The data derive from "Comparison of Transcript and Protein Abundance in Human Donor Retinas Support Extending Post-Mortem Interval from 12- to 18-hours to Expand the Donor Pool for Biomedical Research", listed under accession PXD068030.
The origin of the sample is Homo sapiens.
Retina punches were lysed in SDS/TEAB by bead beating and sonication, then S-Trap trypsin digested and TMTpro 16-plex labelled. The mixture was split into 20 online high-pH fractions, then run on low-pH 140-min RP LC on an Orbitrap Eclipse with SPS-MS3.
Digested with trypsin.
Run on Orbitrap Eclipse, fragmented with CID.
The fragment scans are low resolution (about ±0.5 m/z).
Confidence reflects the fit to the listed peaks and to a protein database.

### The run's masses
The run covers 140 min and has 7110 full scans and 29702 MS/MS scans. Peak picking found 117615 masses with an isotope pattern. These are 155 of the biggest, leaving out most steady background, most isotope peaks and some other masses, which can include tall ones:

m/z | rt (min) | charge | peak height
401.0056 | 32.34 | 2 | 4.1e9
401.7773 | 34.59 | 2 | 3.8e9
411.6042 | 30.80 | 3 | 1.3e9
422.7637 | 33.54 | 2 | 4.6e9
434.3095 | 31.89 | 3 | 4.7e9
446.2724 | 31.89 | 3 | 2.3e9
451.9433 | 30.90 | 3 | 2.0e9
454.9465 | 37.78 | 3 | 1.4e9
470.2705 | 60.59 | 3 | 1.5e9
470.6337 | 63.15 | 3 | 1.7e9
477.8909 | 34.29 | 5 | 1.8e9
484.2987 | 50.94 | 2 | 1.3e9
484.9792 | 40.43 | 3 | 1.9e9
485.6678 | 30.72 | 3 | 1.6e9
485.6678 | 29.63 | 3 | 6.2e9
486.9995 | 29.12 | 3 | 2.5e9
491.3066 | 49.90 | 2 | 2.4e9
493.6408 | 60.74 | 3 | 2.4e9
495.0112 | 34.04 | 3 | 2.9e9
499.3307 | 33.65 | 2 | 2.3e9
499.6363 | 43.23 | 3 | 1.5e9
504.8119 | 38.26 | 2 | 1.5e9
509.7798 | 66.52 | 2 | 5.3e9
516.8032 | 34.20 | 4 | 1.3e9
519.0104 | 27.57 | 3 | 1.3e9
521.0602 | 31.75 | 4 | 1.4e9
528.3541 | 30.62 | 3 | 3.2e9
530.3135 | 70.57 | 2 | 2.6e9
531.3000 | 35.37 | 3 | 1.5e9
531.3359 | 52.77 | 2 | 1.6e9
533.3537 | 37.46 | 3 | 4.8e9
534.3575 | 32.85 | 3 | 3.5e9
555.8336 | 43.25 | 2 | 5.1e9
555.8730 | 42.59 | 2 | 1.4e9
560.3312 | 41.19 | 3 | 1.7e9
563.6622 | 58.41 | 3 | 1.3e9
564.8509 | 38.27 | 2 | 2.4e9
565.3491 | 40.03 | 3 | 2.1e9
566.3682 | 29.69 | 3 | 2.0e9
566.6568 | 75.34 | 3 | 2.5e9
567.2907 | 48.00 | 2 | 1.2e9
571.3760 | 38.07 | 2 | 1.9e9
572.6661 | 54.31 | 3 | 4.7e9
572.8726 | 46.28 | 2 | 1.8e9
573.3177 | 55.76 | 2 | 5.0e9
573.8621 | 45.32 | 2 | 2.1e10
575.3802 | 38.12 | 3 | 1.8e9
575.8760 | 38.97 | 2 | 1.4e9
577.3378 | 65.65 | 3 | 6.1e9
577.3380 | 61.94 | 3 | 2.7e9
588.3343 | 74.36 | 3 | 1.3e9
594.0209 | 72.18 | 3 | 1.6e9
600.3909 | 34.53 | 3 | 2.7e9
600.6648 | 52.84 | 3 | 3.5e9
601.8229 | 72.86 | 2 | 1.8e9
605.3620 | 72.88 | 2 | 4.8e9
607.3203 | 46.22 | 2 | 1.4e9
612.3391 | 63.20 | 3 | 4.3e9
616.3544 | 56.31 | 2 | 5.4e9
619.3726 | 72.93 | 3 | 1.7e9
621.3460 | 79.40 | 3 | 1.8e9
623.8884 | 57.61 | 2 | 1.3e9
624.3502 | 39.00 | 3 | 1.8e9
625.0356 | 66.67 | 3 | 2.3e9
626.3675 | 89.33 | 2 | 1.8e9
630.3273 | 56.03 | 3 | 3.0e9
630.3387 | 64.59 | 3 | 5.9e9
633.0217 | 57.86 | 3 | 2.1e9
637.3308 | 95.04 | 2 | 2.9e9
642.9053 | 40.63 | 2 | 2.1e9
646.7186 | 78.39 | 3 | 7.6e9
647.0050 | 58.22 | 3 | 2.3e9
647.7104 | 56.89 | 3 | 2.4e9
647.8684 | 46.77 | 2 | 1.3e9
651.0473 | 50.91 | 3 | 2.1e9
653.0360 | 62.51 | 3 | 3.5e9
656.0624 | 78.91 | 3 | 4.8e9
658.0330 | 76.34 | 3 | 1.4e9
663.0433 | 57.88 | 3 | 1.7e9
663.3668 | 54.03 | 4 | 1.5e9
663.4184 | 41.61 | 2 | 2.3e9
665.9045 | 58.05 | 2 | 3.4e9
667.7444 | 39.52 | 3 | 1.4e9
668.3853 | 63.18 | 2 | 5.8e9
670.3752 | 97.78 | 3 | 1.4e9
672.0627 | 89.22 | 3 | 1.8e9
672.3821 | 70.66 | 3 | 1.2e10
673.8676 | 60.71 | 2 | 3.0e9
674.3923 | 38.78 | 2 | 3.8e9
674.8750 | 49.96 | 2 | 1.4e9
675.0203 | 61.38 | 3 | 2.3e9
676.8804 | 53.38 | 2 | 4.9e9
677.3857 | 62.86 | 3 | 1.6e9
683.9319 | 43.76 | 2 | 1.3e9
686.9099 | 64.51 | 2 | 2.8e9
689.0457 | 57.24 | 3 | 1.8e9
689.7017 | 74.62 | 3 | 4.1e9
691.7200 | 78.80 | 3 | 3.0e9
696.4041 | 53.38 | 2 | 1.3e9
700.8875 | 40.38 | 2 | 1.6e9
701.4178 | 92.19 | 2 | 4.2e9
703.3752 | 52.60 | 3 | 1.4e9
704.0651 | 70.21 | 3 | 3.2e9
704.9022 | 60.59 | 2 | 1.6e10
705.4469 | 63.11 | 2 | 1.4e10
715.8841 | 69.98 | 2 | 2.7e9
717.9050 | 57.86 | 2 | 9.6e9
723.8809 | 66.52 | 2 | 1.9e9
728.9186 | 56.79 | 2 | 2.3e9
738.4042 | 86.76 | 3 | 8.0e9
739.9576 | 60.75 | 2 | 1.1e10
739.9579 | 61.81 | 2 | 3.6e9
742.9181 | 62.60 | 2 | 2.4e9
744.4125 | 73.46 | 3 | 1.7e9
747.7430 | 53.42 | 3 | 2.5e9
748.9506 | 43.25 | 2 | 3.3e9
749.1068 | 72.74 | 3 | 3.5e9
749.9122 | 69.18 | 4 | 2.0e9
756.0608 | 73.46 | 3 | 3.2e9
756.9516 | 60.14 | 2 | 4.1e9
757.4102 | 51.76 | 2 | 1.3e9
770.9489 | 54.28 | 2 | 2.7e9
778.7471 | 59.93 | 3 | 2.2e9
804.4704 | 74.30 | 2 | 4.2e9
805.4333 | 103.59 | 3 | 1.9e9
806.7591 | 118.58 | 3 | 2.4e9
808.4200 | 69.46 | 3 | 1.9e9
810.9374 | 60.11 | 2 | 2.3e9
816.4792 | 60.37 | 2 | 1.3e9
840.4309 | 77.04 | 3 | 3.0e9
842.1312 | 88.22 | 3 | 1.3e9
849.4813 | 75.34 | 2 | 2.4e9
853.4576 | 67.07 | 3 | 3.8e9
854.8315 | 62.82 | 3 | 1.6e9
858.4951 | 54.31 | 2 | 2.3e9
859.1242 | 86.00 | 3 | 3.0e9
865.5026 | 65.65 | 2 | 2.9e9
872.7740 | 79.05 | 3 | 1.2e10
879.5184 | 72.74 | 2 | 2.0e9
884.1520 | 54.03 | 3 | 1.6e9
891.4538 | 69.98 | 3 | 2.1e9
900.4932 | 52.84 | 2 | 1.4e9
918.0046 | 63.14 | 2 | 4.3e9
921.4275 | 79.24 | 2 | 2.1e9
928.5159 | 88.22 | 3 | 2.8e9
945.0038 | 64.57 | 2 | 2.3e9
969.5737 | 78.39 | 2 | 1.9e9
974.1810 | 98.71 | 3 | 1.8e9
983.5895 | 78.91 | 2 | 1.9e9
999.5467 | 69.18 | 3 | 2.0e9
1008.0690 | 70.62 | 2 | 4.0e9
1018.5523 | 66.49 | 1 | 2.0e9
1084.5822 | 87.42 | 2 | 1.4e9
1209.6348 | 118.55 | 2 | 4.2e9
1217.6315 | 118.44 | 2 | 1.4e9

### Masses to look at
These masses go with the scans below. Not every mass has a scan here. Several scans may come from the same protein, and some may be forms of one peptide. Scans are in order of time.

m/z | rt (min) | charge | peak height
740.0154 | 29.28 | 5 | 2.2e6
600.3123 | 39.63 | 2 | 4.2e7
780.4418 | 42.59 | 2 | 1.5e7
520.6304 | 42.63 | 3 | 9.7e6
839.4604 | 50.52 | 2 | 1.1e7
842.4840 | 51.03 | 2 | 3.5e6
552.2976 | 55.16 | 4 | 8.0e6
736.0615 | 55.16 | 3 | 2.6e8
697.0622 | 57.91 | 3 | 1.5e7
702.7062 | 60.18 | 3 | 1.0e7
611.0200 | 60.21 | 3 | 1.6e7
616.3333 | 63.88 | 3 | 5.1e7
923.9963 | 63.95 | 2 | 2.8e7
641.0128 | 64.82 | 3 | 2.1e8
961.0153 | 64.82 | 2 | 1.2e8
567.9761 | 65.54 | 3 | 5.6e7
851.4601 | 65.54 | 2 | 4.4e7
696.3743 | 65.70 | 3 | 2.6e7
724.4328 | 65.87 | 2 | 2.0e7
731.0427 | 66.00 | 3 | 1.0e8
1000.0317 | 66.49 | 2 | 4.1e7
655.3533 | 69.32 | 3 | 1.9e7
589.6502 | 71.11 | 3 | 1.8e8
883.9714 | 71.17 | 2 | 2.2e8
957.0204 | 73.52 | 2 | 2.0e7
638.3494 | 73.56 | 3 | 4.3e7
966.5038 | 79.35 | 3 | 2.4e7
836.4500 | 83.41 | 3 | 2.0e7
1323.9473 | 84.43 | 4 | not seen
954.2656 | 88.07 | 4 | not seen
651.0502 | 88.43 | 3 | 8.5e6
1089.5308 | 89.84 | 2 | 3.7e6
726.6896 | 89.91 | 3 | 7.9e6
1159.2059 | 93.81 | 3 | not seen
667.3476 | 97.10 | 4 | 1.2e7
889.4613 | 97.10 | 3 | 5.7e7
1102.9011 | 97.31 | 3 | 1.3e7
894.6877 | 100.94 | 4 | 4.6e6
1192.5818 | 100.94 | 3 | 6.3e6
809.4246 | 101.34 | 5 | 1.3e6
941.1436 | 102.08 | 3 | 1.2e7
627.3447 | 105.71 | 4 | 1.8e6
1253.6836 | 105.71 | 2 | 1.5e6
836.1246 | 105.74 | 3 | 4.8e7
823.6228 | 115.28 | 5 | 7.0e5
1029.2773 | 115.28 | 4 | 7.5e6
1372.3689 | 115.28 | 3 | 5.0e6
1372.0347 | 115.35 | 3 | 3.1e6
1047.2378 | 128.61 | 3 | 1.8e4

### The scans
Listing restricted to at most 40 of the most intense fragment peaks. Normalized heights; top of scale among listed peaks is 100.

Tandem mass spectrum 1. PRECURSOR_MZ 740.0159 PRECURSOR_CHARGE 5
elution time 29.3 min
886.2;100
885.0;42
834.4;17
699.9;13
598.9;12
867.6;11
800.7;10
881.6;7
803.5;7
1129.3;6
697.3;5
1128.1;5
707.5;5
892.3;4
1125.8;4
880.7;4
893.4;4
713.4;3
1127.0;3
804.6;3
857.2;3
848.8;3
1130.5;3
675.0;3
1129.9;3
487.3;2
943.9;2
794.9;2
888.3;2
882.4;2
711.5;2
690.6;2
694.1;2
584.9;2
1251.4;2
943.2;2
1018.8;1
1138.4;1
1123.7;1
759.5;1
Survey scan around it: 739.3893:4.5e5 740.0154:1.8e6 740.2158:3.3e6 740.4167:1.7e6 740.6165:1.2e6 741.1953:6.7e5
What each peak is: [(487.3, "y4"), (713.4, "y6"), (800.7, "y12^2"), (697.3, "y14^3"), (834.4, "y18^3"), (707.5, "b4"), (598.9, "b6^2"), (699.9, "b12^3"), (1129.3, "y16-H2O^2")]
What it could be:
1) (+304.21)-SEGEGK(+304.21)PQGEGK(+304.21)PASQAK(+304.21)PESQPR (90%)

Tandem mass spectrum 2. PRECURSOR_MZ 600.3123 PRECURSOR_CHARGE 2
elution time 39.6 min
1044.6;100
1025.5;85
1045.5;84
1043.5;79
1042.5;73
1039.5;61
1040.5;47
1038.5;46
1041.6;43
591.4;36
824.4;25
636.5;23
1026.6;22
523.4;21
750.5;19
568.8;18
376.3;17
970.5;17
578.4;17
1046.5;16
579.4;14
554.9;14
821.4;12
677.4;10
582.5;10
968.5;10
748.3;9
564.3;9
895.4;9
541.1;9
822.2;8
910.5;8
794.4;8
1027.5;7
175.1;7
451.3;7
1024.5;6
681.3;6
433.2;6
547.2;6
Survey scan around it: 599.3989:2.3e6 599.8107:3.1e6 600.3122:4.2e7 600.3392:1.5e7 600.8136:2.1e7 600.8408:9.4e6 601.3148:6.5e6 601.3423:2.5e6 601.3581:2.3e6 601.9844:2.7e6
What each peak is: [(175.1, "y1"), (564.3, "y4"), (677.4, "y5"), (824.4, "y6"), (376.3, "b1"), (523.4, "b2"), (636.5, "b3"), (750.5, "b4"), (910.5, "b5"), (1025.5, "b6"), (433.2, "y3-NH3"), (547.2, "y4-NH3"), (591.4, "precursor-H2O^2"), (1026.6, "b6 M+1")]
What it could be:
1) (+304.21)-AFLNC(+57.02)DR (99%)

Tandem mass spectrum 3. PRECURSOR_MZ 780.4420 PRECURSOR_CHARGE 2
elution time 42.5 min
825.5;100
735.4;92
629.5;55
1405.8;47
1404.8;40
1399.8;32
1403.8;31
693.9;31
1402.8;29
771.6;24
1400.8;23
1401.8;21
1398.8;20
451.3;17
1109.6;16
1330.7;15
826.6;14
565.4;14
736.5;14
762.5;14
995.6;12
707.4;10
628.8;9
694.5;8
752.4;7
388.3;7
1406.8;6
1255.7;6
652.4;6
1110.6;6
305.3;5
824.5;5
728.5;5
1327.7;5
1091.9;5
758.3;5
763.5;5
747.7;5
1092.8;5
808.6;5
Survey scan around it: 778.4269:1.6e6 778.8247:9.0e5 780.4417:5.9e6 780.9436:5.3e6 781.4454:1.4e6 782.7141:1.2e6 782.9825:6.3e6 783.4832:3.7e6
What each peak is: [(451.3, "y1"), (565.4, "y2"), (728.5, "y3"), (825.5, "y4"), (629.5, "y5^2"), (693.9, "y6^2"), (735.4, "b3"), (995.6, "b5"), (1109.6, "b6"), (808.6, "y4-NH3"), (707.4, "a3"), (771.6, "precursor-H2O^2"), (736.5, "b3 M+1"), (826.6, "y4 M+1"), (1110.6, "b6 M+1")]
What it could be:
1) (+42.01)-MEK(+304.21)PYNK(+304.21) (99%)

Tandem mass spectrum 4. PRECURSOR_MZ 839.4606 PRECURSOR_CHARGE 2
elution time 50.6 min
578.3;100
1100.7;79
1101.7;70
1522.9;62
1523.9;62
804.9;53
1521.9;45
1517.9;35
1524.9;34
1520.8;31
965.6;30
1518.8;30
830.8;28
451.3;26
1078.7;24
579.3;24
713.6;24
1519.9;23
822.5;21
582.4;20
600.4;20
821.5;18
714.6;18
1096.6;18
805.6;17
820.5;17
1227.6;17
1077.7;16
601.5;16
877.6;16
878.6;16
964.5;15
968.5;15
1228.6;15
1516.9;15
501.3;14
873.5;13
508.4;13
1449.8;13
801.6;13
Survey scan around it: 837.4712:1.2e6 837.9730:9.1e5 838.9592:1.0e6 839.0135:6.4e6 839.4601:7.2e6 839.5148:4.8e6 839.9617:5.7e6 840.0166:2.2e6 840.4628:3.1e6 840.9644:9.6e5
What each peak is: [(451.3, "y1"), (582.4, "y2"), (873.5, "y4"), (1100.7, "y6"), (578.3, "b3"), (805.6, "b5"), (968.5, "b6"), (1096.6, "b7"), (1227.6, "b8"), (1078.7, "b7-H2O"), (830.8, "precursor-H2O^2"), (579.3, "b3 M+1"), (1228.6, "b8 M+1")]
What it could be:
1) (+304.21)-GTN(+0.98)NLYQMK(+304.21) (95%)

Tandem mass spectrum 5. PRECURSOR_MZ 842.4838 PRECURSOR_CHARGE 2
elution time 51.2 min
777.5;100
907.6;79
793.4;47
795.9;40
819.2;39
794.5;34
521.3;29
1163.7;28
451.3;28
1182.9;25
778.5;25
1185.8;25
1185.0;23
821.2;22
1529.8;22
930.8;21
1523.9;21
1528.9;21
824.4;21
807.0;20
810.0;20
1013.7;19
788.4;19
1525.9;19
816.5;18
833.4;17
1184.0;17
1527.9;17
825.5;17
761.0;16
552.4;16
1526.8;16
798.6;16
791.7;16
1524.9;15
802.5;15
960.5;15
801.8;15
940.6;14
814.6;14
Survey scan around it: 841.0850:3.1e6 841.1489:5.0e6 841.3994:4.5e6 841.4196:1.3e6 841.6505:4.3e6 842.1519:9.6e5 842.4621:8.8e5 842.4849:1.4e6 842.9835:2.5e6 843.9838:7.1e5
What each peak is: [(451.3, "y1"), (552.4, "y2"), (777.5, "y4"), (1163.7, "y7"), (521.3, "b2"), (907.6, "b5"), (833.4, "precursor-H2O^2"), (778.5, "y4 M+1")]
What it could be:
1) (+304.21)-TDIC(+57.02)IPQTK(+304.21) (99%)

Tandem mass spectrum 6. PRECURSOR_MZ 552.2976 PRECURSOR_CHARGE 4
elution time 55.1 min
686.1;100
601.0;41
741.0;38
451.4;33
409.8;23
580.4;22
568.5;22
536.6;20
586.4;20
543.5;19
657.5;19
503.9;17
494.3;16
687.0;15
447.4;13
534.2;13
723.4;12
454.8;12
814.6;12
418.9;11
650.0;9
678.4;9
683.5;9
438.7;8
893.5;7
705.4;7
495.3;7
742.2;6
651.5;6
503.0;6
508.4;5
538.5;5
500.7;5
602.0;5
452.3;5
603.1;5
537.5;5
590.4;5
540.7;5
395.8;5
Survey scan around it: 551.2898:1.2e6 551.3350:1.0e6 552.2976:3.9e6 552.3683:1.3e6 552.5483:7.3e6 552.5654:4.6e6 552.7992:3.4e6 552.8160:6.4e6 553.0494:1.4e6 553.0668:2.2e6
What each peak is: [(454.8, "y5^2"), (536.6, "y6^2"), (601.0, "y7^2"), (657.5, "y8^2"), (438.7, "y8^3"), (686.1, "y9^2"), (723.4, "b4"), (893.5, "b6"), (503.9, "b7^2"), (568.5, "b8^2"), (650.0, "b9^2"), (678.4, "b10^2"), (705.4, "b4-H2O")]
What it could be:
1) (+304.21)-AMDTLGIEYGDK(+304.21)ER (90%)

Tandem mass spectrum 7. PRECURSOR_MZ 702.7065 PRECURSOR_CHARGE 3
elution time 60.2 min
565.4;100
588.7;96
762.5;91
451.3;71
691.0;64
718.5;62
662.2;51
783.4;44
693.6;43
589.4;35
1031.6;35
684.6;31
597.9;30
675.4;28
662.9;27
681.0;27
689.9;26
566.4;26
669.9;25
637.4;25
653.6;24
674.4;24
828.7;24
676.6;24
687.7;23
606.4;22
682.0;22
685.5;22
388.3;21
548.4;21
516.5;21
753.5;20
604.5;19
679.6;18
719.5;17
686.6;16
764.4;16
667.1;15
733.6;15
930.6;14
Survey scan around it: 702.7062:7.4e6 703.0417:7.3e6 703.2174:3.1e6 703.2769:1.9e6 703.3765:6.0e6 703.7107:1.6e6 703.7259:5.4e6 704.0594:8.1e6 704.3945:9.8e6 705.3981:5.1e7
What each peak is: [(451.3, "y1"), (565.4, "y2"), (783.4, "y4"), (588.7, "y7^2"), (604.5, "b3"), (718.5, "b4"), (930.6, "b6"), (1031.6, "b7"), (516.5, "b7^2"), (597.9, "b8^2"), (662.2, "b9^2"), (828.7, "b12^2"), (548.4, "y2-NH3"), (637.4, "y8-H2O^2"), (653.6, "b9-H2O^2"), (762.5, "b11-H2O^2"), (566.4, "y2 M+1"), (719.5, "b4 M+1")]
What it could be:
1) (+304.21)-SVLNPDTYESMNK(+304.21) (99%)

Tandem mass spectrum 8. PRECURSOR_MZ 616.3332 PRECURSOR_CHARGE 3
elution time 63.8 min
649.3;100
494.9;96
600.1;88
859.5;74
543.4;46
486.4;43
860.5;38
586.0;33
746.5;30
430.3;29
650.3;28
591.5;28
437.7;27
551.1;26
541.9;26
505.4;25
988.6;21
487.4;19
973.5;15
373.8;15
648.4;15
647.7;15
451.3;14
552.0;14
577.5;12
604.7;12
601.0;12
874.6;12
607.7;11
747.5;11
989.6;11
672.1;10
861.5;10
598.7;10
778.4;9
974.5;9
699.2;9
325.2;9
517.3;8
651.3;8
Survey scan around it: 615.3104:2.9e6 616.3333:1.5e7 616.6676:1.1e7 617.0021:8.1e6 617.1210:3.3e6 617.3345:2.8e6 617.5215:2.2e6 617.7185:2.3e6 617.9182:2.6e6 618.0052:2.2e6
What each peak is: [(649.3, "y5"), (325.2, "y5^2"), (859.5, "y7"), (430.3, "y7^2"), (973.5, "y8"), (672.1, "y11^2"), (505.4, "b2"), (746.5, "b4"), (874.6, "b5"), (988.6, "b6"), (494.9, "b6^2"), (543.4, "b7^2"), (600.1, "b8^2"), (648.4, "b9^2"), (650.3, "y5 M+1"), (747.5, "b4 M+1"), (860.5, "y7 M+1"), (974.5, "y8 M+1"), (989.6, "b6 M+1")]
What it could be:
1) (+304.21)-TVLQQNPIPMMDR (99%)

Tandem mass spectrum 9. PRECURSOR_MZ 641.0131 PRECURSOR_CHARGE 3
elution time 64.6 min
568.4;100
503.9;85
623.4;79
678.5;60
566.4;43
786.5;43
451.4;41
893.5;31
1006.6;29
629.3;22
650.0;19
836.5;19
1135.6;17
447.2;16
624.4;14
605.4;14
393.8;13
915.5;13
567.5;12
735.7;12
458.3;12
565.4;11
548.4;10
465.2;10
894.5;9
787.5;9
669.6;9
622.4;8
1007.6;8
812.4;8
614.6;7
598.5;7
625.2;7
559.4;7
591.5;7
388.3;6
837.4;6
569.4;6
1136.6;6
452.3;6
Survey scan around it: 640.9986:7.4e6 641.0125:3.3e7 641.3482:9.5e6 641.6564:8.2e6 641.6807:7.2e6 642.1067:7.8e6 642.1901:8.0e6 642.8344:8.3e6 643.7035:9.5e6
Relative to scan 6, the neutral mass is about 285.14 Da lighter. Recurring here: scan 6's b6, b7^2, b8^2, b9^2 and b10^2. Shifted by that mass, divided by the ion's charge: scan 6's y6^2 to 393.8 (y4^2 here), y7^2 to 458.3 (y5^2 here).
What each peak is: [(451.4, "y1"), (566.4, "y2"), (623.4, "y3"), (786.5, "y4"), (393.8, "y4^2"), (915.5, "y5"), (458.3, "y5^2"), (622.4, "b3"), (836.5, "b5"), (893.5, "b6"), (447.2, "b6^2"), (1006.6, "b7"), (503.9, "b7^2"), (1135.6, "b8"), (568.4, "b8^2"), (650.0, "b9^2"), (678.5, "b10^2"), (735.7, "b11^2"), (548.4, "y2-H2O"), (605.4, "y3-H2O"), (559.4, "b8-H2O^2"), (669.6, "b10-H2O^2"), (452.3, "y1 M+1"), (567.5, "y2 M+1"), (624.4, "y3 M+1"), (787.5, "y4 M+1"), (837.4, "b5 M+1"), (894.5, "b6 M+1"), (1007.6, "b7 M+1"), (1136.6, "b8 M+1")]
What it could be:
1) (+304.21)-AMDTLGIEYGDK(+304.21) (99%)

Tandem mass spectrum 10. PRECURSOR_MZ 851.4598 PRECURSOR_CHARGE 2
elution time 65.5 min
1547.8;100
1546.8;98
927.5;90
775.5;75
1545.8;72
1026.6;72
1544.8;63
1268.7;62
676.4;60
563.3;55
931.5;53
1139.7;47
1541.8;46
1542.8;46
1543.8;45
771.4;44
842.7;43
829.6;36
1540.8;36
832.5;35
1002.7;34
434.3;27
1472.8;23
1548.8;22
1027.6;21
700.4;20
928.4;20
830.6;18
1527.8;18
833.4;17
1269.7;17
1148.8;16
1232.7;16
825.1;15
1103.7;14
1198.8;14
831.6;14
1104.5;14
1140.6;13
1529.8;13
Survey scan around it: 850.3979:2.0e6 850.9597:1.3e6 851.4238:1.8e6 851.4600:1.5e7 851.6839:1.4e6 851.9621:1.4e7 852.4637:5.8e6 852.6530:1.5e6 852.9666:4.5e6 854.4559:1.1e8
What each peak is: [(700.4, "y5"), (771.4, "y6"), (927.5, "y8"), (1026.6, "y9"), (1139.7, "y10"), (1268.7, "y11"), (434.3, "b1"), (563.3, "b2"), (676.4, "b3"), (775.5, "b4"), (832.5, "b5"), (931.5, "b6"), (1002.7, "b7"), (1103.7, "b8"), (1527.8, "b11"), (1232.7, "b9-H2O"), (842.7, "precursor-H2O^2"), (833.4, "b5 M+1"), (928.4, "y8 M+1"), (1027.6, "y9 M+1"), (1140.6, "y10 M+1"), (1269.7, "y11 M+1")]
What it could be:
1) (+304.21)-EEIVGVATFYNR (99%)

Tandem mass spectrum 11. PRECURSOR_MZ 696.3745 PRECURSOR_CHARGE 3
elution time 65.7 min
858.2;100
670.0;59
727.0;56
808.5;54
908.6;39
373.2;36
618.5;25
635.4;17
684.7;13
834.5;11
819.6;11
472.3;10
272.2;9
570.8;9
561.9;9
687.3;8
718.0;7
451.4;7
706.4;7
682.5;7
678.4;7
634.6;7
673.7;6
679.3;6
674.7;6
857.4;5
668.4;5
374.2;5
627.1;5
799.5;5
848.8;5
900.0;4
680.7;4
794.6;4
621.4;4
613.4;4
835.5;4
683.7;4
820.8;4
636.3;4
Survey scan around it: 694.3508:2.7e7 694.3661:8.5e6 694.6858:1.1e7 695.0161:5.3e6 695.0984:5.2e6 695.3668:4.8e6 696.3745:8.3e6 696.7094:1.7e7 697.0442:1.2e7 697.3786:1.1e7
What each peak is: [(272.2, "y2"), (373.2, "y3"), (472.3, "y4"), (635.4, "y5"), (706.4, "y6"), (834.5, "y7"), (819.6, "b5"), (570.8, "b8^2"), (727.0, "b11^2"), (808.5, "b12^2"), (858.2, "b13^2"), (908.6, "b14^2"), (561.9, "b8-H2O^2"), (682.5, "b10-H2O^2"), (718.0, "b11-H2O^2"), (799.5, "b12-H2O^2"), (618.5, "b9-H2O^2 or y5-NH3"), (374.2, "y3 M+1"), (636.3, "y5 M+1"), (820.8, "b5 M+1"), (835.5, "y7 M+1")]
What it could be:
1) (+304.21)-SIEGQYGTLQAYVTPR (99%)

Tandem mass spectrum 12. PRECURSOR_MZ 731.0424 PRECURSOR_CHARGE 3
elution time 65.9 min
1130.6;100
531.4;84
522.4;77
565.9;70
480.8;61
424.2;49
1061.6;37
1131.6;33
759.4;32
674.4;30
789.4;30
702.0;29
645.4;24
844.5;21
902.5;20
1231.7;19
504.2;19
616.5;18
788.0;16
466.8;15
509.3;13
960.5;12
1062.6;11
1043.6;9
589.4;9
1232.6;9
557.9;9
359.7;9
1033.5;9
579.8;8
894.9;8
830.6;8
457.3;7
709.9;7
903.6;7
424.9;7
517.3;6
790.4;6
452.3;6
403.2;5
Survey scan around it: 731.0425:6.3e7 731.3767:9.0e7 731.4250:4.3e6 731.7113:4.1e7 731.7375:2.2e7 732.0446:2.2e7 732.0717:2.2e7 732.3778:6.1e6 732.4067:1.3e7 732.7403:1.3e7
What each peak is: [(403.2, "y3"), (504.2, "y4"), (674.4, "y6"), (789.4, "y7"), (902.5, "y8"), (1033.5, "y9"), (517.3, "y9^2"), (1130.6, "y10"), (565.9, "y10^2"), (1231.7, "y11"), (616.5, "y11^2"), (452.3, "b1"), (589.4, "b2"), (359.7, "b3^2"), (960.5, "b5"), (480.8, "b5^2"), (1061.6, "b6"), (531.4, "b6^2"), (579.8, "b7^2"), (645.4, "b8^2"), (702.0, "b9^2"), (759.4, "b10^2"), (788.0, "b11^2"), (844.5, "b12^2"), (894.9, "b13^2"), (1043.6, "b6-H2O"), (424.2, "a1 or b4^2"), (790.4, "y7 M+1"), (903.6, "y8 M+1"), (1062.6, "b6 M+1"), (1131.6, "y10 M+1"), (1232.6, "y11 M+1")]
What it could be:
1) (+304.21)-FHEEITPMLDGITNNR (99%)

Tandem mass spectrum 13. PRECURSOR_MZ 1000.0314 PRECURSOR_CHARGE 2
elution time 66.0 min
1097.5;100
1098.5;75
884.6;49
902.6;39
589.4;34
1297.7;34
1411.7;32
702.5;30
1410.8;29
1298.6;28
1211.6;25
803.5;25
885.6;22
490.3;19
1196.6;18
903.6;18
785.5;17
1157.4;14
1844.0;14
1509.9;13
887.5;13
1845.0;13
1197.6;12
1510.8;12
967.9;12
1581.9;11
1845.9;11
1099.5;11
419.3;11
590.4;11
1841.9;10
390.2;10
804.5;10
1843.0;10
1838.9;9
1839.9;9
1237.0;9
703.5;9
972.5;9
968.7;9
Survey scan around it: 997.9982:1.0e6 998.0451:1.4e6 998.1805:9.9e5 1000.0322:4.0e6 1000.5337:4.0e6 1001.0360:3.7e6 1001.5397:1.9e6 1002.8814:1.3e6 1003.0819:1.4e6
What each peak is: [(390.2, "y3"), (1097.5, "y9"), (1196.6, "y10"), (1297.7, "y11"), (1410.8, "y12"), (1509.9, "y13"), (419.3, "b1"), (490.3, "b2"), (589.4, "b3"), (702.5, "b4"), (803.5, "b5"), (902.6, "b6"), (785.5, "b5-H2O"), (884.6, "b6-H2O"), (1581.9, "a12"), (590.4, "b3 M+1"), (703.5, "b4 M+1"), (804.5, "b5 M+1"), (903.6, "b6 M+1"), (1098.5, "y9 M+1"), (1197.6, "y10 M+1"), (1298.6, "y11 M+1"), (1411.7, "y12 M+1"), (1510.8, "y13 M+1")]
What it could be:
1) (+304.21)-NAVITVPAYFNDSQR (99%)

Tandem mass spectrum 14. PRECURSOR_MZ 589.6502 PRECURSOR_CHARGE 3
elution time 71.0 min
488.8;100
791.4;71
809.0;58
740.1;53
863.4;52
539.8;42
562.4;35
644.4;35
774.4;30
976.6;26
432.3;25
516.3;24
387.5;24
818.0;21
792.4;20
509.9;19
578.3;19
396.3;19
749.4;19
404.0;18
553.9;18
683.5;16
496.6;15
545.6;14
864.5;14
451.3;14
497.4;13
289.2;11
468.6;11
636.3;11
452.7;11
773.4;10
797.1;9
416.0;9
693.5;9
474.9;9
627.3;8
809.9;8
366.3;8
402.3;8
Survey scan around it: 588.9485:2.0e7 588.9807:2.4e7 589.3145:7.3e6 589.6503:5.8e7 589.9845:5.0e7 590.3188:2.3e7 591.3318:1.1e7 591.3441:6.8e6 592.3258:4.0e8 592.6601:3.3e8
What each peak is: [(289.2, "y2"), (402.3, "y3"), (516.3, "y4"), (644.4, "y5"), (791.4, "y6"), (396.3, "y6^2"), (452.7, "y7^2"), (509.9, "y8^2"), (636.3, "b3"), (749.4, "b4"), (863.4, "b5"), (976.6, "b6"), (488.8, "b6^2"), (562.4, "b7^2"), (683.5, "b9^2"), (740.1, "b10^2"), (797.1, "b11^2"), (627.3, "y5-NH3"), (774.4, "y6-NH3"), (792.4, "y6 M+1"), (864.5, "b5 M+1")]
What it could be:
1) (+304.21)-DESLNIFQNLNR (99%)

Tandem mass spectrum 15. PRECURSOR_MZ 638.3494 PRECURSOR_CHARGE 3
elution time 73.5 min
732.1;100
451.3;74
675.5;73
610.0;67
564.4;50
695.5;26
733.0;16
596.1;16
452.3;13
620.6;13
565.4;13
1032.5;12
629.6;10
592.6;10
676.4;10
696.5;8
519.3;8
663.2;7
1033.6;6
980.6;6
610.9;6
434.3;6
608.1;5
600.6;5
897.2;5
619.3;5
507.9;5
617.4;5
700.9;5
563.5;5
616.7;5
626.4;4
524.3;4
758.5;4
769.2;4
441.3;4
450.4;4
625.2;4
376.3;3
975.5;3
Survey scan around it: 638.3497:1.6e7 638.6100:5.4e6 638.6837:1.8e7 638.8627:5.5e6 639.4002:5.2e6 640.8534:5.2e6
What each peak is: [(451.3, "y1"), (564.4, "y2"), (695.5, "y3"), (441.3, "y4^2"), (975.5, "b6"), (1032.5, "b7"), (610.0, "b8^2"), (675.5, "b9^2"), (732.1, "b10^2"), (507.9, "b7-H2O^2"), (452.3, "y1 M+1"), (565.4, "y2 M+1"), (696.5, "y3 M+1"), (1033.6, "b7 M+1")]
What it could be:
1) (+304.21)-EPLDESGWMIK(+304.21) (99%)

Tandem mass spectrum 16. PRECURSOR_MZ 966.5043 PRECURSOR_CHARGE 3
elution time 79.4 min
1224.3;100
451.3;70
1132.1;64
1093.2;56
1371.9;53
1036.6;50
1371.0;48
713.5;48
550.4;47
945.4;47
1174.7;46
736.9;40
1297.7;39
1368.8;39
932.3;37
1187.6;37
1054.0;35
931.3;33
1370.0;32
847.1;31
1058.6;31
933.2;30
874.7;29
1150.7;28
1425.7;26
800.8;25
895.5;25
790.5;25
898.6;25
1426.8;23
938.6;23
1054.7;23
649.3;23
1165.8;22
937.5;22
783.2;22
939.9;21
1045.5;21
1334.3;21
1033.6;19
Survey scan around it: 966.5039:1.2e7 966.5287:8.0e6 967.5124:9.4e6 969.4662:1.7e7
What each peak is: [(451.3, "y1"), (1187.6, "y8"), (736.9, "y11^2"), (800.8, "y12^2"), (874.7, "y13^2"), (931.3, "y14^2"), (1045.5, "y16^2"), (937.5, "b5"), (1036.6, "b6"), (1150.7, "b7"), (1297.7, "b8"), (649.3, "b8^2"), (1425.7, "b9"), (1224.3, "b19^2"), (895.5, "y6-NH3"), (847.1, "b12-H2O^2"), (790.5, "b11-H2O^2 or b4-H2O"), (1426.8, "b9 M+1")]
What it could be:
1) (+304.21)-IVQYEVNFQDGIDC(+57.02)GGAYIK(+304.21) (90%)

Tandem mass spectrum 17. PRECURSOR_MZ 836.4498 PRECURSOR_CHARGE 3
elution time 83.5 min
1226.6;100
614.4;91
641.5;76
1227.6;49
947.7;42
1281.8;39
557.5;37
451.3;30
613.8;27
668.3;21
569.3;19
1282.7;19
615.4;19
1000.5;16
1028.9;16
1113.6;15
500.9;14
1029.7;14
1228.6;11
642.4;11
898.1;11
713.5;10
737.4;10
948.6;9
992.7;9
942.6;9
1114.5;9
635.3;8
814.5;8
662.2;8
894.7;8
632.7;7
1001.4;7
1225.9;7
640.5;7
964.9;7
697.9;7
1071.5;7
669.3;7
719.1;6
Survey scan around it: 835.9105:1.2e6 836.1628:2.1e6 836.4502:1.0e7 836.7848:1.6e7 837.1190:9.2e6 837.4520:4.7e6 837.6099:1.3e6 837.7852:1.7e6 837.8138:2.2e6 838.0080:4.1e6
What each peak is: [(451.3, "y1"), (614.4, "y2"), (713.5, "y3"), (942.6, "y5"), (1071.5, "y6"), (1281.8, "y8"), (641.5, "y8^2"), (697.9, "y9^2"), (635.3, "b3"), (1000.5, "b6"), (500.9, "b6^2"), (1113.6, "b7"), (557.5, "b7^2"), (1226.6, "b8"), (613.8, "b8^2"), (719.1, "b10^2"), (898.1, "b13^2"), (947.7, "b14^2"), (1028.9, "b15^2 or y15-H2O^2"), (615.4, "y2 M+1"), (1001.4, "b6 M+1"), (1114.5, "b7 M+1"), (1227.6, "b8 M+1"), (1282.7, "y8 M+1")]
What it could be:
1) (+304.21)-QAMSYDLLPIENDVYK(+304.21) (99%)

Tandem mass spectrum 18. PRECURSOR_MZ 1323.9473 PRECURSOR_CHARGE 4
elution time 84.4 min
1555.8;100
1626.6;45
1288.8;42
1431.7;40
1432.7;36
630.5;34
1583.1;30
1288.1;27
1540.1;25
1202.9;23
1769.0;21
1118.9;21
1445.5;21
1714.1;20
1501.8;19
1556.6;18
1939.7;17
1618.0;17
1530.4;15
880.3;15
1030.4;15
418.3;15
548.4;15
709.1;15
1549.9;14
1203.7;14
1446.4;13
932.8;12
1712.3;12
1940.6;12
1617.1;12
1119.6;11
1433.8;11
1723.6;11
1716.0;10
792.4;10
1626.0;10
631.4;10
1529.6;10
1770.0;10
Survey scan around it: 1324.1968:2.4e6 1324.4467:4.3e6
What each peak is: [(548.4, "y2"), (792.4, "y4"), (1431.7, "y10"), (932.8, "y11^2"), (1118.9, "y15^2"), (1445.5, "y21^2"), (1618.0, "y24^2"), (418.3, "b1"), (630.5, "b3"), (709.1, "b8^2"), (1202.9, "b16^2"), (1529.6, "b22^2"), (1288.1, "b27^3 or y18-H2O^2"), (1626.0, "b10-NH3 or y36^3"), (631.4, "b3 M+1"), (1432.7, "y10 M+1")]
What it could be:
1) (+304.21)-IPDPSAVK(+304.21)PEDWDESEPAQIEDSSVVK(+304.21)PAGWLDDEPK(+304.21) (90%)

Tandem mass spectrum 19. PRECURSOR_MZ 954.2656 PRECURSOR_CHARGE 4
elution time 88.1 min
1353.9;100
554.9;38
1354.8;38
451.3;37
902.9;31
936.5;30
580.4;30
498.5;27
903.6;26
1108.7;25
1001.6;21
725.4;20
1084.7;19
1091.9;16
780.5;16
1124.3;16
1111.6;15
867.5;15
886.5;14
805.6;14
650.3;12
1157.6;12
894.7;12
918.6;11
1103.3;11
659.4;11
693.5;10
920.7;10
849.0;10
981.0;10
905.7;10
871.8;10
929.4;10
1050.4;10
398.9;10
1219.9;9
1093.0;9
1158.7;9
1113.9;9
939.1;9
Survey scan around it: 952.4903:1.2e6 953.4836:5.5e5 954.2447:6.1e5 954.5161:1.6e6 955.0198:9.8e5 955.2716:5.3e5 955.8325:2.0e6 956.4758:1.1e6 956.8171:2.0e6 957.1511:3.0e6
What each peak is: [(1001.6, "y9"), (1157.6, "y11"), (805.6, "y15^2"), (1353.9, "y25^2"), (902.9, "y25^3"), (659.4, "b3"), (398.9, "b4^2"), (867.5, "b5"), (498.5, "b6^2"), (1108.7, "b7"), (554.9, "b7^2"), (1103.3, "b17^2"), (849.0, "b20^3"), (905.7, "b22^3"), (1113.9, "b28^3"), (886.5, "y8-H2O or b21^3"), (1158.7, "y11 M+1")]
What it could be:
1) (+304.21)-LIQHAQIPPEDSEIITN(+0.98)MAHLGVPIVTDSTLR (70%)
2) another sequence or form (30%)

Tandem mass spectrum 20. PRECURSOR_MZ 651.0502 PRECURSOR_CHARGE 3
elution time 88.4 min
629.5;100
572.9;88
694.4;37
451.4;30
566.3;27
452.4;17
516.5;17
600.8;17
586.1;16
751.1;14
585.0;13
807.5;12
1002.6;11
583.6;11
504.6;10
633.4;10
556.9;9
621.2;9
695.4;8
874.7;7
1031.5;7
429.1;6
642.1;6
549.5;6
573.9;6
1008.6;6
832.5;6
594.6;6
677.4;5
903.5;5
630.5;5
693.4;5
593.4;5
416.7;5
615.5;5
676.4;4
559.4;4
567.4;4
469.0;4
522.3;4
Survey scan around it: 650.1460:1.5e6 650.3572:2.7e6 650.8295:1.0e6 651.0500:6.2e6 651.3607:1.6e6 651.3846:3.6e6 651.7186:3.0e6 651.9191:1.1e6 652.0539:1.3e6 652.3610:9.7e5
What each peak is: [(451.4, "y1"), (566.3, "y2"), (694.4, "y3"), (807.5, "y4"), (832.5, "b5"), (1031.5, "b7"), (572.9, "b8^2"), (629.5, "b9^2"), (693.4, "b10^2"), (751.1, "b11^2"), (676.4, "y3-H2O"), (677.4, "y3-NH3"), (516.5, "b7^2 or y6-NH3^2"), (567.4, "y2 M+1"), (695.4, "y3 M+1")]
What it could be:
1) (+304.21)-DN(+0.98)ALLAQLIQDK(+304.21) (90%)

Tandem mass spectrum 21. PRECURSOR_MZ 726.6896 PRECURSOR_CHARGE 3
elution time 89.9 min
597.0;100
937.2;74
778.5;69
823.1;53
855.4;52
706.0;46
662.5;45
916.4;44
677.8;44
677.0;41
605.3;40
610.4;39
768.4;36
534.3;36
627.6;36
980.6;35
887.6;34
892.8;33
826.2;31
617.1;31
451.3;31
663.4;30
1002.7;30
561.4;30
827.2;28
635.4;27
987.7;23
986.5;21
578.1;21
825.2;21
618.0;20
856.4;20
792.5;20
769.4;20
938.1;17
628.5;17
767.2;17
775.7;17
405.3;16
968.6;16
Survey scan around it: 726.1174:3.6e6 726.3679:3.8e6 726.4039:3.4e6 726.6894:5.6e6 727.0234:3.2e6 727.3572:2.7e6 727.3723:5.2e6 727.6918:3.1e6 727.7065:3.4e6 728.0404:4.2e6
What each peak is: [(405.3, "y3"), (534.3, "y4"), (605.3, "y5"), (768.4, "y6"), (855.4, "y7"), (986.5, "y8"), (610.4, "b3"), (561.4, "b8^2"), (597.0, "b9^2"), (662.5, "b10^2"), (706.0, "b11^2"), (823.1, "b13^2"), (887.6, "b14^2"), (937.2, "b15^2"), (1002.7, "b16^2"), (778.5, "b12-H2O^2"), (769.4, "y6 M+1"), (856.4, "y7 M+1")]
What it could be:
1) (+304.21)-SAFPGIDEAMSYAEVMR (90%)

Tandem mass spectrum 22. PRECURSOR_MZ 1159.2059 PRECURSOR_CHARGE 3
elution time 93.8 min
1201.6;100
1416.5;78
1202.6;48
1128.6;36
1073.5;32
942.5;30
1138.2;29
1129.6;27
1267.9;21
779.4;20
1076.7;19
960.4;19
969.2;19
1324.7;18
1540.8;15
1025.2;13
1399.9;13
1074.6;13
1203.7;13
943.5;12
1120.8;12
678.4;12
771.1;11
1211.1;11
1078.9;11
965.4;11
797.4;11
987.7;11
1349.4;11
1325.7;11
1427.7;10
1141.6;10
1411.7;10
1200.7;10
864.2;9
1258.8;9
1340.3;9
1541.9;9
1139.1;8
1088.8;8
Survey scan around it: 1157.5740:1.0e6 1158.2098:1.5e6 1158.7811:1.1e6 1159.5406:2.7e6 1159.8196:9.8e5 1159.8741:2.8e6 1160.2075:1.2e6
What each peak is: [(678.4, "y6"), (779.4, "y7"), (942.5, "y8"), (1128.6, "y9"), (1324.7, "y11"), (1411.7, "y12"), (1025.2, "y18^2"), (1138.2, "y20^2"), (797.4, "b4"), (960.4, "b5"), (1073.5, "b6"), (1201.6, "b7"), (1427.7, "b9"), (1076.7, "b16^2"), (1267.9, "b19^2"), (1349.4, "b20^2"), (1399.9, "b21^2"), (1258.8, "y22^2 or b19-H2O^2"), (1340.3, "y23^2 or b20-H2O^2"), (943.5, "y8 M+1"), (1074.6, "b6 M+1"), (1129.6, "y9 M+1"), (1202.6, "b7 M+1"), (1325.7, "y11 M+1")]
What it could be:
1) (+304.21)-MDVFYLQPEC(+57.02)SSSTDSPVWYTSTSLDR (90%)

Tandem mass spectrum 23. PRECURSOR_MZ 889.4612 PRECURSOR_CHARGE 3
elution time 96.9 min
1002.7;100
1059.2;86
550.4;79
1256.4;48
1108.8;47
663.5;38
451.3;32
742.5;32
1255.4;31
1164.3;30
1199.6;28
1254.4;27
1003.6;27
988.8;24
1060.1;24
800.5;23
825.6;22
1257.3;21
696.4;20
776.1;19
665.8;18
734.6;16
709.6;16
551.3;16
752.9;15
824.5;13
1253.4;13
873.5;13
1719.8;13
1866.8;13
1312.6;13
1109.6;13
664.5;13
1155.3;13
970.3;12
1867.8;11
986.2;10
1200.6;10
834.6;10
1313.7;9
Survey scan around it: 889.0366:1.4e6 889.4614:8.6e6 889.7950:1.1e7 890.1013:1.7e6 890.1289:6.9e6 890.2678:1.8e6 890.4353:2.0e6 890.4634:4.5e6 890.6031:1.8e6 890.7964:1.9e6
What each peak is: [(451.3, "y1"), (550.4, "y2"), (663.5, "y3"), (800.5, "y4"), (734.6, "y9^2"), (986.2, "y13^2"), (696.4, "b3"), (824.5, "b4"), (1199.6, "b7"), (1312.6, "b8"), (1719.8, "b11"), (1866.8, "b12"), (1002.7, "b13^2"), (1059.2, "b14^2"), (1108.8, "b15^2"), (551.3, "y2 M+1"), (664.5, "y3 M+1"), (1200.6, "b7 M+1"), (1313.7, "b8 M+1"), (1867.8, "b12 M+1")]
What it could be:
1) (+304.21)-YLDQMEDLYEDFHIVK(+304.21) (99%)

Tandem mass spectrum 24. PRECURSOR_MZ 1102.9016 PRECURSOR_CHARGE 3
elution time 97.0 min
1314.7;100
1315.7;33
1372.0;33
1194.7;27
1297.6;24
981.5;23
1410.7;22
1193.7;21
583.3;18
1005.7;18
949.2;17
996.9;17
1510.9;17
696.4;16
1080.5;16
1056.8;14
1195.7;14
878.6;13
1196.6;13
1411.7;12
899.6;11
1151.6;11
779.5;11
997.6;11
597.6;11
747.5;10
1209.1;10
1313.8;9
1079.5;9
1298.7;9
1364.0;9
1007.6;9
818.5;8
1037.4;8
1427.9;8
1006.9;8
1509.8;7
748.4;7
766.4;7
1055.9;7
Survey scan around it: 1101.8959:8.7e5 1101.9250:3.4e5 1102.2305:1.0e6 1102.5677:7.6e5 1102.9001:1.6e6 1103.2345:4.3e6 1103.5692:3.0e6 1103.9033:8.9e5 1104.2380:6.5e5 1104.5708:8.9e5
Against scan 13, this peptide measures about 1307.63 Da heavier. Shared peaks include that scan's y10, y11, y12 and y13.
What each peak is: [(766.4, "y6"), (1196.6, "y10"), (1297.6, "y11"), (1410.7, "y12"), (1509.8, "y13"), (747.5, "b4"), (818.5, "b5"), (981.5, "b6"), (1151.6, "b8"), (1314.7, "b9"), (1510.9, "b11"), (899.6, "b14^2"), (949.2, "b15^2"), (1005.7, "b16^2"), (1055.9, "b17^2"), (1079.5, "y9-H2O"), (1080.5, "y9-NH3"), (1298.7, "y11 M+1"), (1315.7, "b9 M+1")]
What it could be:
1) (+304.21)-EIAEAYLGYPVTN(+0.98)AVITVPAYFNDSQR (80%)
2) another sequence or form (20%)

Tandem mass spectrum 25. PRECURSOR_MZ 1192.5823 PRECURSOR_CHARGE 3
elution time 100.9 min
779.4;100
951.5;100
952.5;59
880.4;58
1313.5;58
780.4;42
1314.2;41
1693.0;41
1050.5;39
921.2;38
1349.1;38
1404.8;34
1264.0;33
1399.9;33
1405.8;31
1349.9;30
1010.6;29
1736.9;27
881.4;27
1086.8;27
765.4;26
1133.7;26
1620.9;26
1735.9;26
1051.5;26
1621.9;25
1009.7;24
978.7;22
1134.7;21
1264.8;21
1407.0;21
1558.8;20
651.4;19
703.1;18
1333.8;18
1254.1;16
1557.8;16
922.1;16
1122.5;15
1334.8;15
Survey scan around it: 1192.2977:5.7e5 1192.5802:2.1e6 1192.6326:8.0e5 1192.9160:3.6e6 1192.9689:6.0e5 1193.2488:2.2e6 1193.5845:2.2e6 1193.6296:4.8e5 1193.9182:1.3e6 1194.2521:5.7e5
What each peak is: [(765.4, "y7"), (880.4, "y8"), (951.5, "y9"), (1050.5, "y10"), (921.2, "y16^2"), (978.7, "y17^2"), (1086.8, "y19^2"), (651.4, "b4"), (779.4, "b5"), (1133.7, "b9"), (1333.8, "b11"), (1404.8, "b12"), (703.1, "b12^2"), (1620.9, "b14"), (1735.9, "b15"), (1264.0, "b21^2"), (1313.5, "b22^2"), (1349.1, "b23^2"), (1557.8, "y14 or b27^2"), (780.4, "b5 M+1"), (881.4, "y8 M+1"), (952.5, "y9 M+1"), (1051.5, "y10 M+1"), (1134.7, "b9 M+1"), (1334.8, "b11 M+1"), (1405.8, "b12 M+1"), (1621.9, "b14 M+1"), (1736.9, "b15 M+1")]
What it could be:
1) (+304.21)-AGFAQPSGLSLASEDPWSC(+57.02)LFVADSESSTVR (90%)

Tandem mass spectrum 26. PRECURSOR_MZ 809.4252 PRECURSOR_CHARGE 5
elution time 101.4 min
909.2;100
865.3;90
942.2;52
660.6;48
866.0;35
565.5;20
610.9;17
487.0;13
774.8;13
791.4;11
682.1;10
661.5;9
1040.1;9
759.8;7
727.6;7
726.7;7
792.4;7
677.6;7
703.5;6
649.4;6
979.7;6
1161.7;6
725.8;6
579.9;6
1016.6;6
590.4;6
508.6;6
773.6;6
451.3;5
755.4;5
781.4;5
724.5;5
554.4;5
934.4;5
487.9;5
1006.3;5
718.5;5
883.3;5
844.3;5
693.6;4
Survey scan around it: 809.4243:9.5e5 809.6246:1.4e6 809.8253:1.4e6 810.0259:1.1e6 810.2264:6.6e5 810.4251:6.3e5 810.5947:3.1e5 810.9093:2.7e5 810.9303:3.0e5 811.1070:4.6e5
What each peak is: [(451.3, "y1"), (1006.3, "y16^2"), (865.3, "y21^3"), (909.2, "y22^3"), (942.2, "y23^3"), (590.4, "b3"), (703.5, "b4"), (610.9, "b8^2"), (660.6, "b9^2"), (774.8, "b11^2")]
What it could be:
1) (+304.21)-DAVLEDC(+57.02)LVMPDQEIVFPLDMGIVGHVAHSK(+304.21) (90%)

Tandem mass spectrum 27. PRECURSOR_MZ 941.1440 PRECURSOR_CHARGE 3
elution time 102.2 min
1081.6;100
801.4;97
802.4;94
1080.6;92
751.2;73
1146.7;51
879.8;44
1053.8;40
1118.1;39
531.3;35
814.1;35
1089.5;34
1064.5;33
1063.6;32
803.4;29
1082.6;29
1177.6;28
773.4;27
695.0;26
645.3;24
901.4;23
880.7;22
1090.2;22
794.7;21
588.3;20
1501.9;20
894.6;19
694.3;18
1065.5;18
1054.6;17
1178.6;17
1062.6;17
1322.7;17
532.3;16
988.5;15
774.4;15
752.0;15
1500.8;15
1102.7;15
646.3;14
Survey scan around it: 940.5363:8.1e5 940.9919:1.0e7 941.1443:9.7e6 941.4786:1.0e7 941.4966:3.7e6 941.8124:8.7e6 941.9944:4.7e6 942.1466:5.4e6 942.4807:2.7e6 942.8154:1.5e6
What each peak is: [(531.3, "y6"), (588.3, "y7"), (645.3, "y8"), (773.4, "y10"), (901.4, "y11"), (1064.5, "y12"), (1063.6, "b6"), (1500.8, "b10"), (794.7, "b11^2"), (879.8, "b13^2"), (1053.8, "b16^2"), (1089.5, "b17^2"), (814.1, "b12-H2O^2"), (1177.6, "y13 or b7"), (532.3, "y6 M+1"), (774.4, "y10 M+1"), (1065.5, "y12 M+1")]
What it could be:
1) (+304.21)-ELEQVC(+57.02)NPIISGLYQGAGGPGPGGF (90%)

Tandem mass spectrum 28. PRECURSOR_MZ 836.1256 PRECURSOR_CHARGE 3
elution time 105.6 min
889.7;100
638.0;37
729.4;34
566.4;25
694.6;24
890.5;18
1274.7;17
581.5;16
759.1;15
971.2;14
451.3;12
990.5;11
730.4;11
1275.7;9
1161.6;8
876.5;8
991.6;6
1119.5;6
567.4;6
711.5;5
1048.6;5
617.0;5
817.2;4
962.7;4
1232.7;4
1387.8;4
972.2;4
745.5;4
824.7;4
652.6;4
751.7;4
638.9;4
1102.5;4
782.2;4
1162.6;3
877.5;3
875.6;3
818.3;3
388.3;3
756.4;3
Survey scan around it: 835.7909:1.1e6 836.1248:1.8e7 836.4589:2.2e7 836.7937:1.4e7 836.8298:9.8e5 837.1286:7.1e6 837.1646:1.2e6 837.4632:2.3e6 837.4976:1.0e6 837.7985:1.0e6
What each peak is: [(451.3, "y1"), (566.4, "y2"), (729.4, "y3"), (876.5, "y4"), (990.5, "y5"), (1119.5, "y6"), (1232.7, "y7"), (617.0, "y7^2"), (1048.6, "b7"), (1161.6, "b8"), (581.5, "b8^2"), (1274.7, "b9"), (638.0, "b9^2"), (1387.8, "b10"), (694.6, "b10^2"), (759.1, "b11^2"), (889.7, "b13^2"), (971.2, "b14^2"), (711.5, "y3-H2O"), (1102.5, "y6-NH3"), (567.4, "y2 M+1"), (730.4, "y3 M+1"), (877.5, "y4 M+1"), (991.6, "y5 M+1"), (1162.6, "b8 M+1"), (1275.7, "b9 M+1")]
What it could be:
1) (+304.21)-LLADTDDLILENFYDK(+304.21) (99%)

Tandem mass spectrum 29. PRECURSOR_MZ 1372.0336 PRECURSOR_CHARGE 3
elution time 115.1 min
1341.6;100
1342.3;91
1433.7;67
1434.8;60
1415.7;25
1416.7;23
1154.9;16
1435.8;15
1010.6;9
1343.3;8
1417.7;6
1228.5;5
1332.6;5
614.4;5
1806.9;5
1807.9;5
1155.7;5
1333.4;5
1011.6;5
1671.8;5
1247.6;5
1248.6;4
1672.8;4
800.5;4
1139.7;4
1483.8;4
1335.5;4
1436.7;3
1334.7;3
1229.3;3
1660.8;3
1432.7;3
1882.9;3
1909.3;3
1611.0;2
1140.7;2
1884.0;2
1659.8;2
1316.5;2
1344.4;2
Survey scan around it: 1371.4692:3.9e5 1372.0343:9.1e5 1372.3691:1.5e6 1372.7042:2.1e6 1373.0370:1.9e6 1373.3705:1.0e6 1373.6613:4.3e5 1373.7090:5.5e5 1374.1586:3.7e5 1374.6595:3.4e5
What each peak is: [(614.4, "y2"), (800.5, "y4"), (1010.6, "y6"), (1139.7, "y7"), (1483.8, "y10"), (1154.9, "y17^2"), (1341.6, "y20^2"), (1247.6, "b8"), (1334.7, "b9"), (1433.7, "b10"), (1659.8, "b12"), (1806.9, "b13"), (1415.7, "b10-H2O"), (1011.6, "y6 M+1"), (1140.7, "y7 M+1"), (1248.6, "b8 M+1"), (1434.8, "b10 M+1"), (1660.8, "b12 M+1"), (1807.9, "b13 M+1")]
What it could be:
1) (+304.21)-VDGWEQDLSVPEFPEGLEWLNTEEPISVYK(+304.21) (90%)

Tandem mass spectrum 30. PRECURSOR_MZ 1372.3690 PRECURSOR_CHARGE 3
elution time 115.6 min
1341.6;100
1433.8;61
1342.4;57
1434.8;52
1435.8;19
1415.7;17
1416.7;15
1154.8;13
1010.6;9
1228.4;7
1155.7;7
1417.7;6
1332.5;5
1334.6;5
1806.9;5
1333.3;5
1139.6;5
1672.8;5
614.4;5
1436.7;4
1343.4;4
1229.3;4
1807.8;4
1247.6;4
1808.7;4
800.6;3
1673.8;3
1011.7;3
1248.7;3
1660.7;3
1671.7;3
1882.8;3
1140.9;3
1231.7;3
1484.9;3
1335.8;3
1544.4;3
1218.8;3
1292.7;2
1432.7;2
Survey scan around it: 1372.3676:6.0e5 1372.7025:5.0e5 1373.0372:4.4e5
What each peak is: [(614.4, "y2"), (800.6, "y4"), (1010.6, "y6"), (1139.6, "y7"), (1154.8, "y17^2"), (1228.4, "y18^2"), (1292.7, "y19^2"), (1341.6, "y20^2"), (1247.6, "b8"), (1334.6, "b9"), (1433.8, "b10"), (1806.9, "b13"), (1415.7, "b10-H2O"), (1011.7, "y6 M+1"), (1248.7, "b8 M+1"), (1335.8, "b9 M+1"), (1434.8, "b10 M+1"), (1807.8, "b13 M+1")]
What it could be:
1) (+304.21)-VDGWEQDLSVPEFPEGLEWLNTEEPISVYK(+304.21) picked at isotope +1 (85%)
2) another sequence or form (15%)

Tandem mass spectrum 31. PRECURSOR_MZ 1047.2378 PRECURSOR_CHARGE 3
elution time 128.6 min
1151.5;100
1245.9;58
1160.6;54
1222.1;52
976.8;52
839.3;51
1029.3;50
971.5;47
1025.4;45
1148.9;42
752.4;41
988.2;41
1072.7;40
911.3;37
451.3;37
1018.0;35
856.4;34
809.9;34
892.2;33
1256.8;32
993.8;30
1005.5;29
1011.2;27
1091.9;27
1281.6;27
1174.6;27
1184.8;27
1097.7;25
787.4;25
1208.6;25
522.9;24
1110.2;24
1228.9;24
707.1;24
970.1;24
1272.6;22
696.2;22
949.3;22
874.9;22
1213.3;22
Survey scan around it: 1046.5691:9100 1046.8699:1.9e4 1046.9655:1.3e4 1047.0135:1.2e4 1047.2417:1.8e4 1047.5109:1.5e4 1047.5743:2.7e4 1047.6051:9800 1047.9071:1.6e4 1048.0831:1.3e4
What each peak is: [(451.3, "y1"), (839.3, "y5"), (809.9, "b12^2"), (988.2, "b16^2"), (1151.5, "b19^2"), (1097.7, "y18-H2O^2")]
What it could be:
1) (+304.21)-GVPQIEVTFDIDAN(+0.98)GILNVTATDK(+304.21) (55%)
2) another sequence or form (45%)

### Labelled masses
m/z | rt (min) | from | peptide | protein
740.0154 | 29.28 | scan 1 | (+304.21)-SEGEGK(+304.21)PQGEGK(+304.21)PASQAK(+304.21)PESQPR | TCEAL3
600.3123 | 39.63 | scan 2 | (+304.21)-AFLNC(+57.02)DR | PDE6A
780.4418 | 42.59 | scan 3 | (+42.01)-MEK(+304.21)PYNK(+304.21) | TCEAL3 (or a close relative)
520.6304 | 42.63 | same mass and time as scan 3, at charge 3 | (+42.01)-MEK(+304.21)PYNK(+304.21) | TCEAL3 (or a close relative)
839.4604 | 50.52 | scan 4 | (+304.21)-GTN(+0.98)NLYQMK(+304.21) | PDE6A (or a close relative)
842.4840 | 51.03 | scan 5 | (+304.21)-TDIC(+57.02)IPQTK(+304.21) | CLGN
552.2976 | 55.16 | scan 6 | (+304.21)-AMDTLGIEYGDK(+304.21)ER | GNAO1
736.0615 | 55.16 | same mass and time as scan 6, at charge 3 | (+304.21)-AMDTLGIEYGDK(+304.21)ER | GNAO1
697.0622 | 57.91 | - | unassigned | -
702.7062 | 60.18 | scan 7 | (+304.21)-SVLNPDTYESMNK(+304.21) | PDE6A
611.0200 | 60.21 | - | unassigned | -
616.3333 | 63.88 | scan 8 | (+304.21)-TVLQQNPIPMMDR | PDE6A
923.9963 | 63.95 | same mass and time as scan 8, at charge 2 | (+304.21)-TVLQQNPIPMMDR | PDE6A
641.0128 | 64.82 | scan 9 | (+304.21)-AMDTLGIEYGDK(+304.21) | GNAO1
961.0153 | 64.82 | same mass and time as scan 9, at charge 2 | (+304.21)-AMDTLGIEYGDK(+304.21) | GNAO1
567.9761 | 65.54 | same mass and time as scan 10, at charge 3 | (+304.21)-EEIVGVATFYNR | PDE6A (or a close relative)
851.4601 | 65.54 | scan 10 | (+304.21)-EEIVGVATFYNR | PDE6A (or a close relative)
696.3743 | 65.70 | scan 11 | (+304.21)-SIEGQYGTLQAYVTPR | BBS7
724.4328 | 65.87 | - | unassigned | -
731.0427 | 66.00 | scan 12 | (+304.21)-FHEEITPMLDGITNNR | PDE6A
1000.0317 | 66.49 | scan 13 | (+304.21)-NAVITVPAYFNDSQR | HSPA1A (or a close relative)
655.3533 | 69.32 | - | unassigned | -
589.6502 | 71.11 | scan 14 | (+304.21)-DESLNIFQNLNR | PDE6A
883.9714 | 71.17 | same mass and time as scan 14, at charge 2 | (+304.21)-DESLNIFQNLNR | PDE6A
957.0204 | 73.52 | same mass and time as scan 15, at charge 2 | (+304.21)-EPLDESGWMIK(+304.21) | PDE6A
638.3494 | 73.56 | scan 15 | (+304.21)-EPLDESGWMIK(+304.21) | PDE6A
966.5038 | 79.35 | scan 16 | (+304.21)-IVQYEVNFQDGIDC(+57.02)GGAYIK(+304.21) | CLGN
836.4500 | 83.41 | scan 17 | (+304.21)-QAMSYDLLPIENDVYK(+304.21) | STXBP1
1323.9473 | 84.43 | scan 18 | (+304.21)-IPDPSAVK(+304.21)PEDWDESEPAQIEDSSVVK(+304.21)PAGWLDDEPK(+304.21) | CLGN
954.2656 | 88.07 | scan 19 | (+304.21)-LIQHAQIPPEDSEIITN(+0.98)MAHLGVPIVTDSTLR (uncertain) | STXBP1, if the peptide is right
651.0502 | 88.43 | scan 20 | (+304.21)-DN(+0.98)ALLAQLIQDK(+304.21) | STXBP1
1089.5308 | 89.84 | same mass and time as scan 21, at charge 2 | (+304.21)-SAFPGIDEAMSYAEVMR | GET3
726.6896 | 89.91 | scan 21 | (+304.21)-SAFPGIDEAMSYAEVMR | GET3
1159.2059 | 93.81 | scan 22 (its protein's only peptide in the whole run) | (+304.21)-MDVFYLQPEC(+57.02)SSSTDSPVWYTSTSLDR | ZMYM2 (rests on one peptide)
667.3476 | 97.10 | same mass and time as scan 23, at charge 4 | (+304.21)-YLDQMEDLYEDFHIVK(+304.21) | GET3
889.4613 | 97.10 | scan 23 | (+304.21)-YLDQMEDLYEDFHIVK(+304.21) | GET3
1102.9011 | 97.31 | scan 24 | (+304.21)-EIAEAYLGYPVTN(+0.98)AVITVPAYFNDSQR (uncertain) | HSPA1A, if the peptide is right
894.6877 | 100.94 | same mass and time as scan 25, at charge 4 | (+304.21)-AGFAQPSGLSLASEDPWSC(+57.02)LFVADSESSTVR | NHLRC2
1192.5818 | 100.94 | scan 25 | (+304.21)-AGFAQPSGLSLASEDPWSC(+57.02)LFVADSESSTVR | NHLRC2
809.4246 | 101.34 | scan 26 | (+304.21)-DAVLEDC(+57.02)LVMPDQEIVFPLDMGIVGHVAHSK(+304.21) | PDE6A
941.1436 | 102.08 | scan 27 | (+304.21)-ELEQVC(+57.02)NPIISGLYQGAGGPGPGGF | HSPA1A
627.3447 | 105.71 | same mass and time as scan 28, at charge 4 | (+304.21)-LLADTDDLILENFYDK(+304.21) | CLGN
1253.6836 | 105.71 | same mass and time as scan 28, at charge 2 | (+304.21)-LLADTDDLILENFYDK(+304.21) | CLGN
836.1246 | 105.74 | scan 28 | (+304.21)-LLADTDDLILENFYDK(+304.21) | CLGN
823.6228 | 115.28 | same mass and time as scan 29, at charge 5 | (+304.21)-VDGWEQDLSVPEFPEGLEWLNTEEPISVYK(+304.21) | NHLRC2
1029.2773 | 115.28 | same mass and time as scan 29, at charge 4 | (+304.21)-VDGWEQDLSVPEFPEGLEWLNTEEPISVYK(+304.21) | NHLRC2
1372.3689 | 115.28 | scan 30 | (+304.21)-VDGWEQDLSVPEFPEGLEWLNTEEPISVYK(+304.21) picked at isotope +1 | NHLRC2
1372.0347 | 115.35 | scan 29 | (+304.21)-VDGWEQDLSVPEFPEGLEWLNTEEPISVYK(+304.21) | NHLRC2
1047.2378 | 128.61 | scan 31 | (+304.21)-GVPQIEVTFDIDAN(+0.98)GILNVTATDK(+304.21) (uncertain) | HSPA1A (or a close relative), if the peptide is right

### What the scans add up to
- Scans 1 and 3: 2 peptides of Transcription elongation factor A protein-like 3 (TCEAL3, Q969E4). These scans cover residues 1-7 and 72-95 of its 200 residues. 1 of the peptides could also come from a close relative.
- Scans 2, 4, 7, 8, 10, 12, 14, 15 and 26: 9 peptides of Rod cGMP-specific 3',5'-cyclic phosphodiesterase subunit alpha (PDE6A, P16499). These scans cover residues 118-148, 268-274, 373-383, 395-406, 430-442, 605-613, 641-652, 751-763 and 791-806 of its 860 residues. 2 of the peptides could also come from a close relative.
- Scans 5, 16, 18 and 28: 4 peptides of Calmegin (CLGN, O14967). These scans cover residues 138-173, 284-320 and 508-516 of its 610 residues.
- Scans 6 and 9: 2 peptides of Guanine nucleotide-binding protein G(o) subunit alpha (GNAO1, P09471). These scans cover residues 87-100 of its 354 residues.
- Scans 13 and 27: 2 peptides of Heat shock 70 kDa protein 1A (HSPA1A, P0DMV8). These scans cover residues 141-155 and 598-622 of its 641 residues. 1 of the peptides could also come from a close relative. Scans 24 and 31 may belong here too.
- Scans 17 and 20: 2 peptides of Syntaxin-binding protein 1 (STXBP1, P61764). These scans cover residues 197-208 and 250-265 of its 594 residues. Scan 19 may belong here too.
- Scans 21 and 23: 2 peptides of ATPase GET3 (GET3, O43681). These scans cover residues 137-153 and 302-317 of its 348 residues.
- Scans 25, 29 and 30: 2 peptides of NHL repeat-containing protein 2 (NHLRC2, Q8NBF2). These scans cover residues 45-74 and 407-437 of its 726 residues.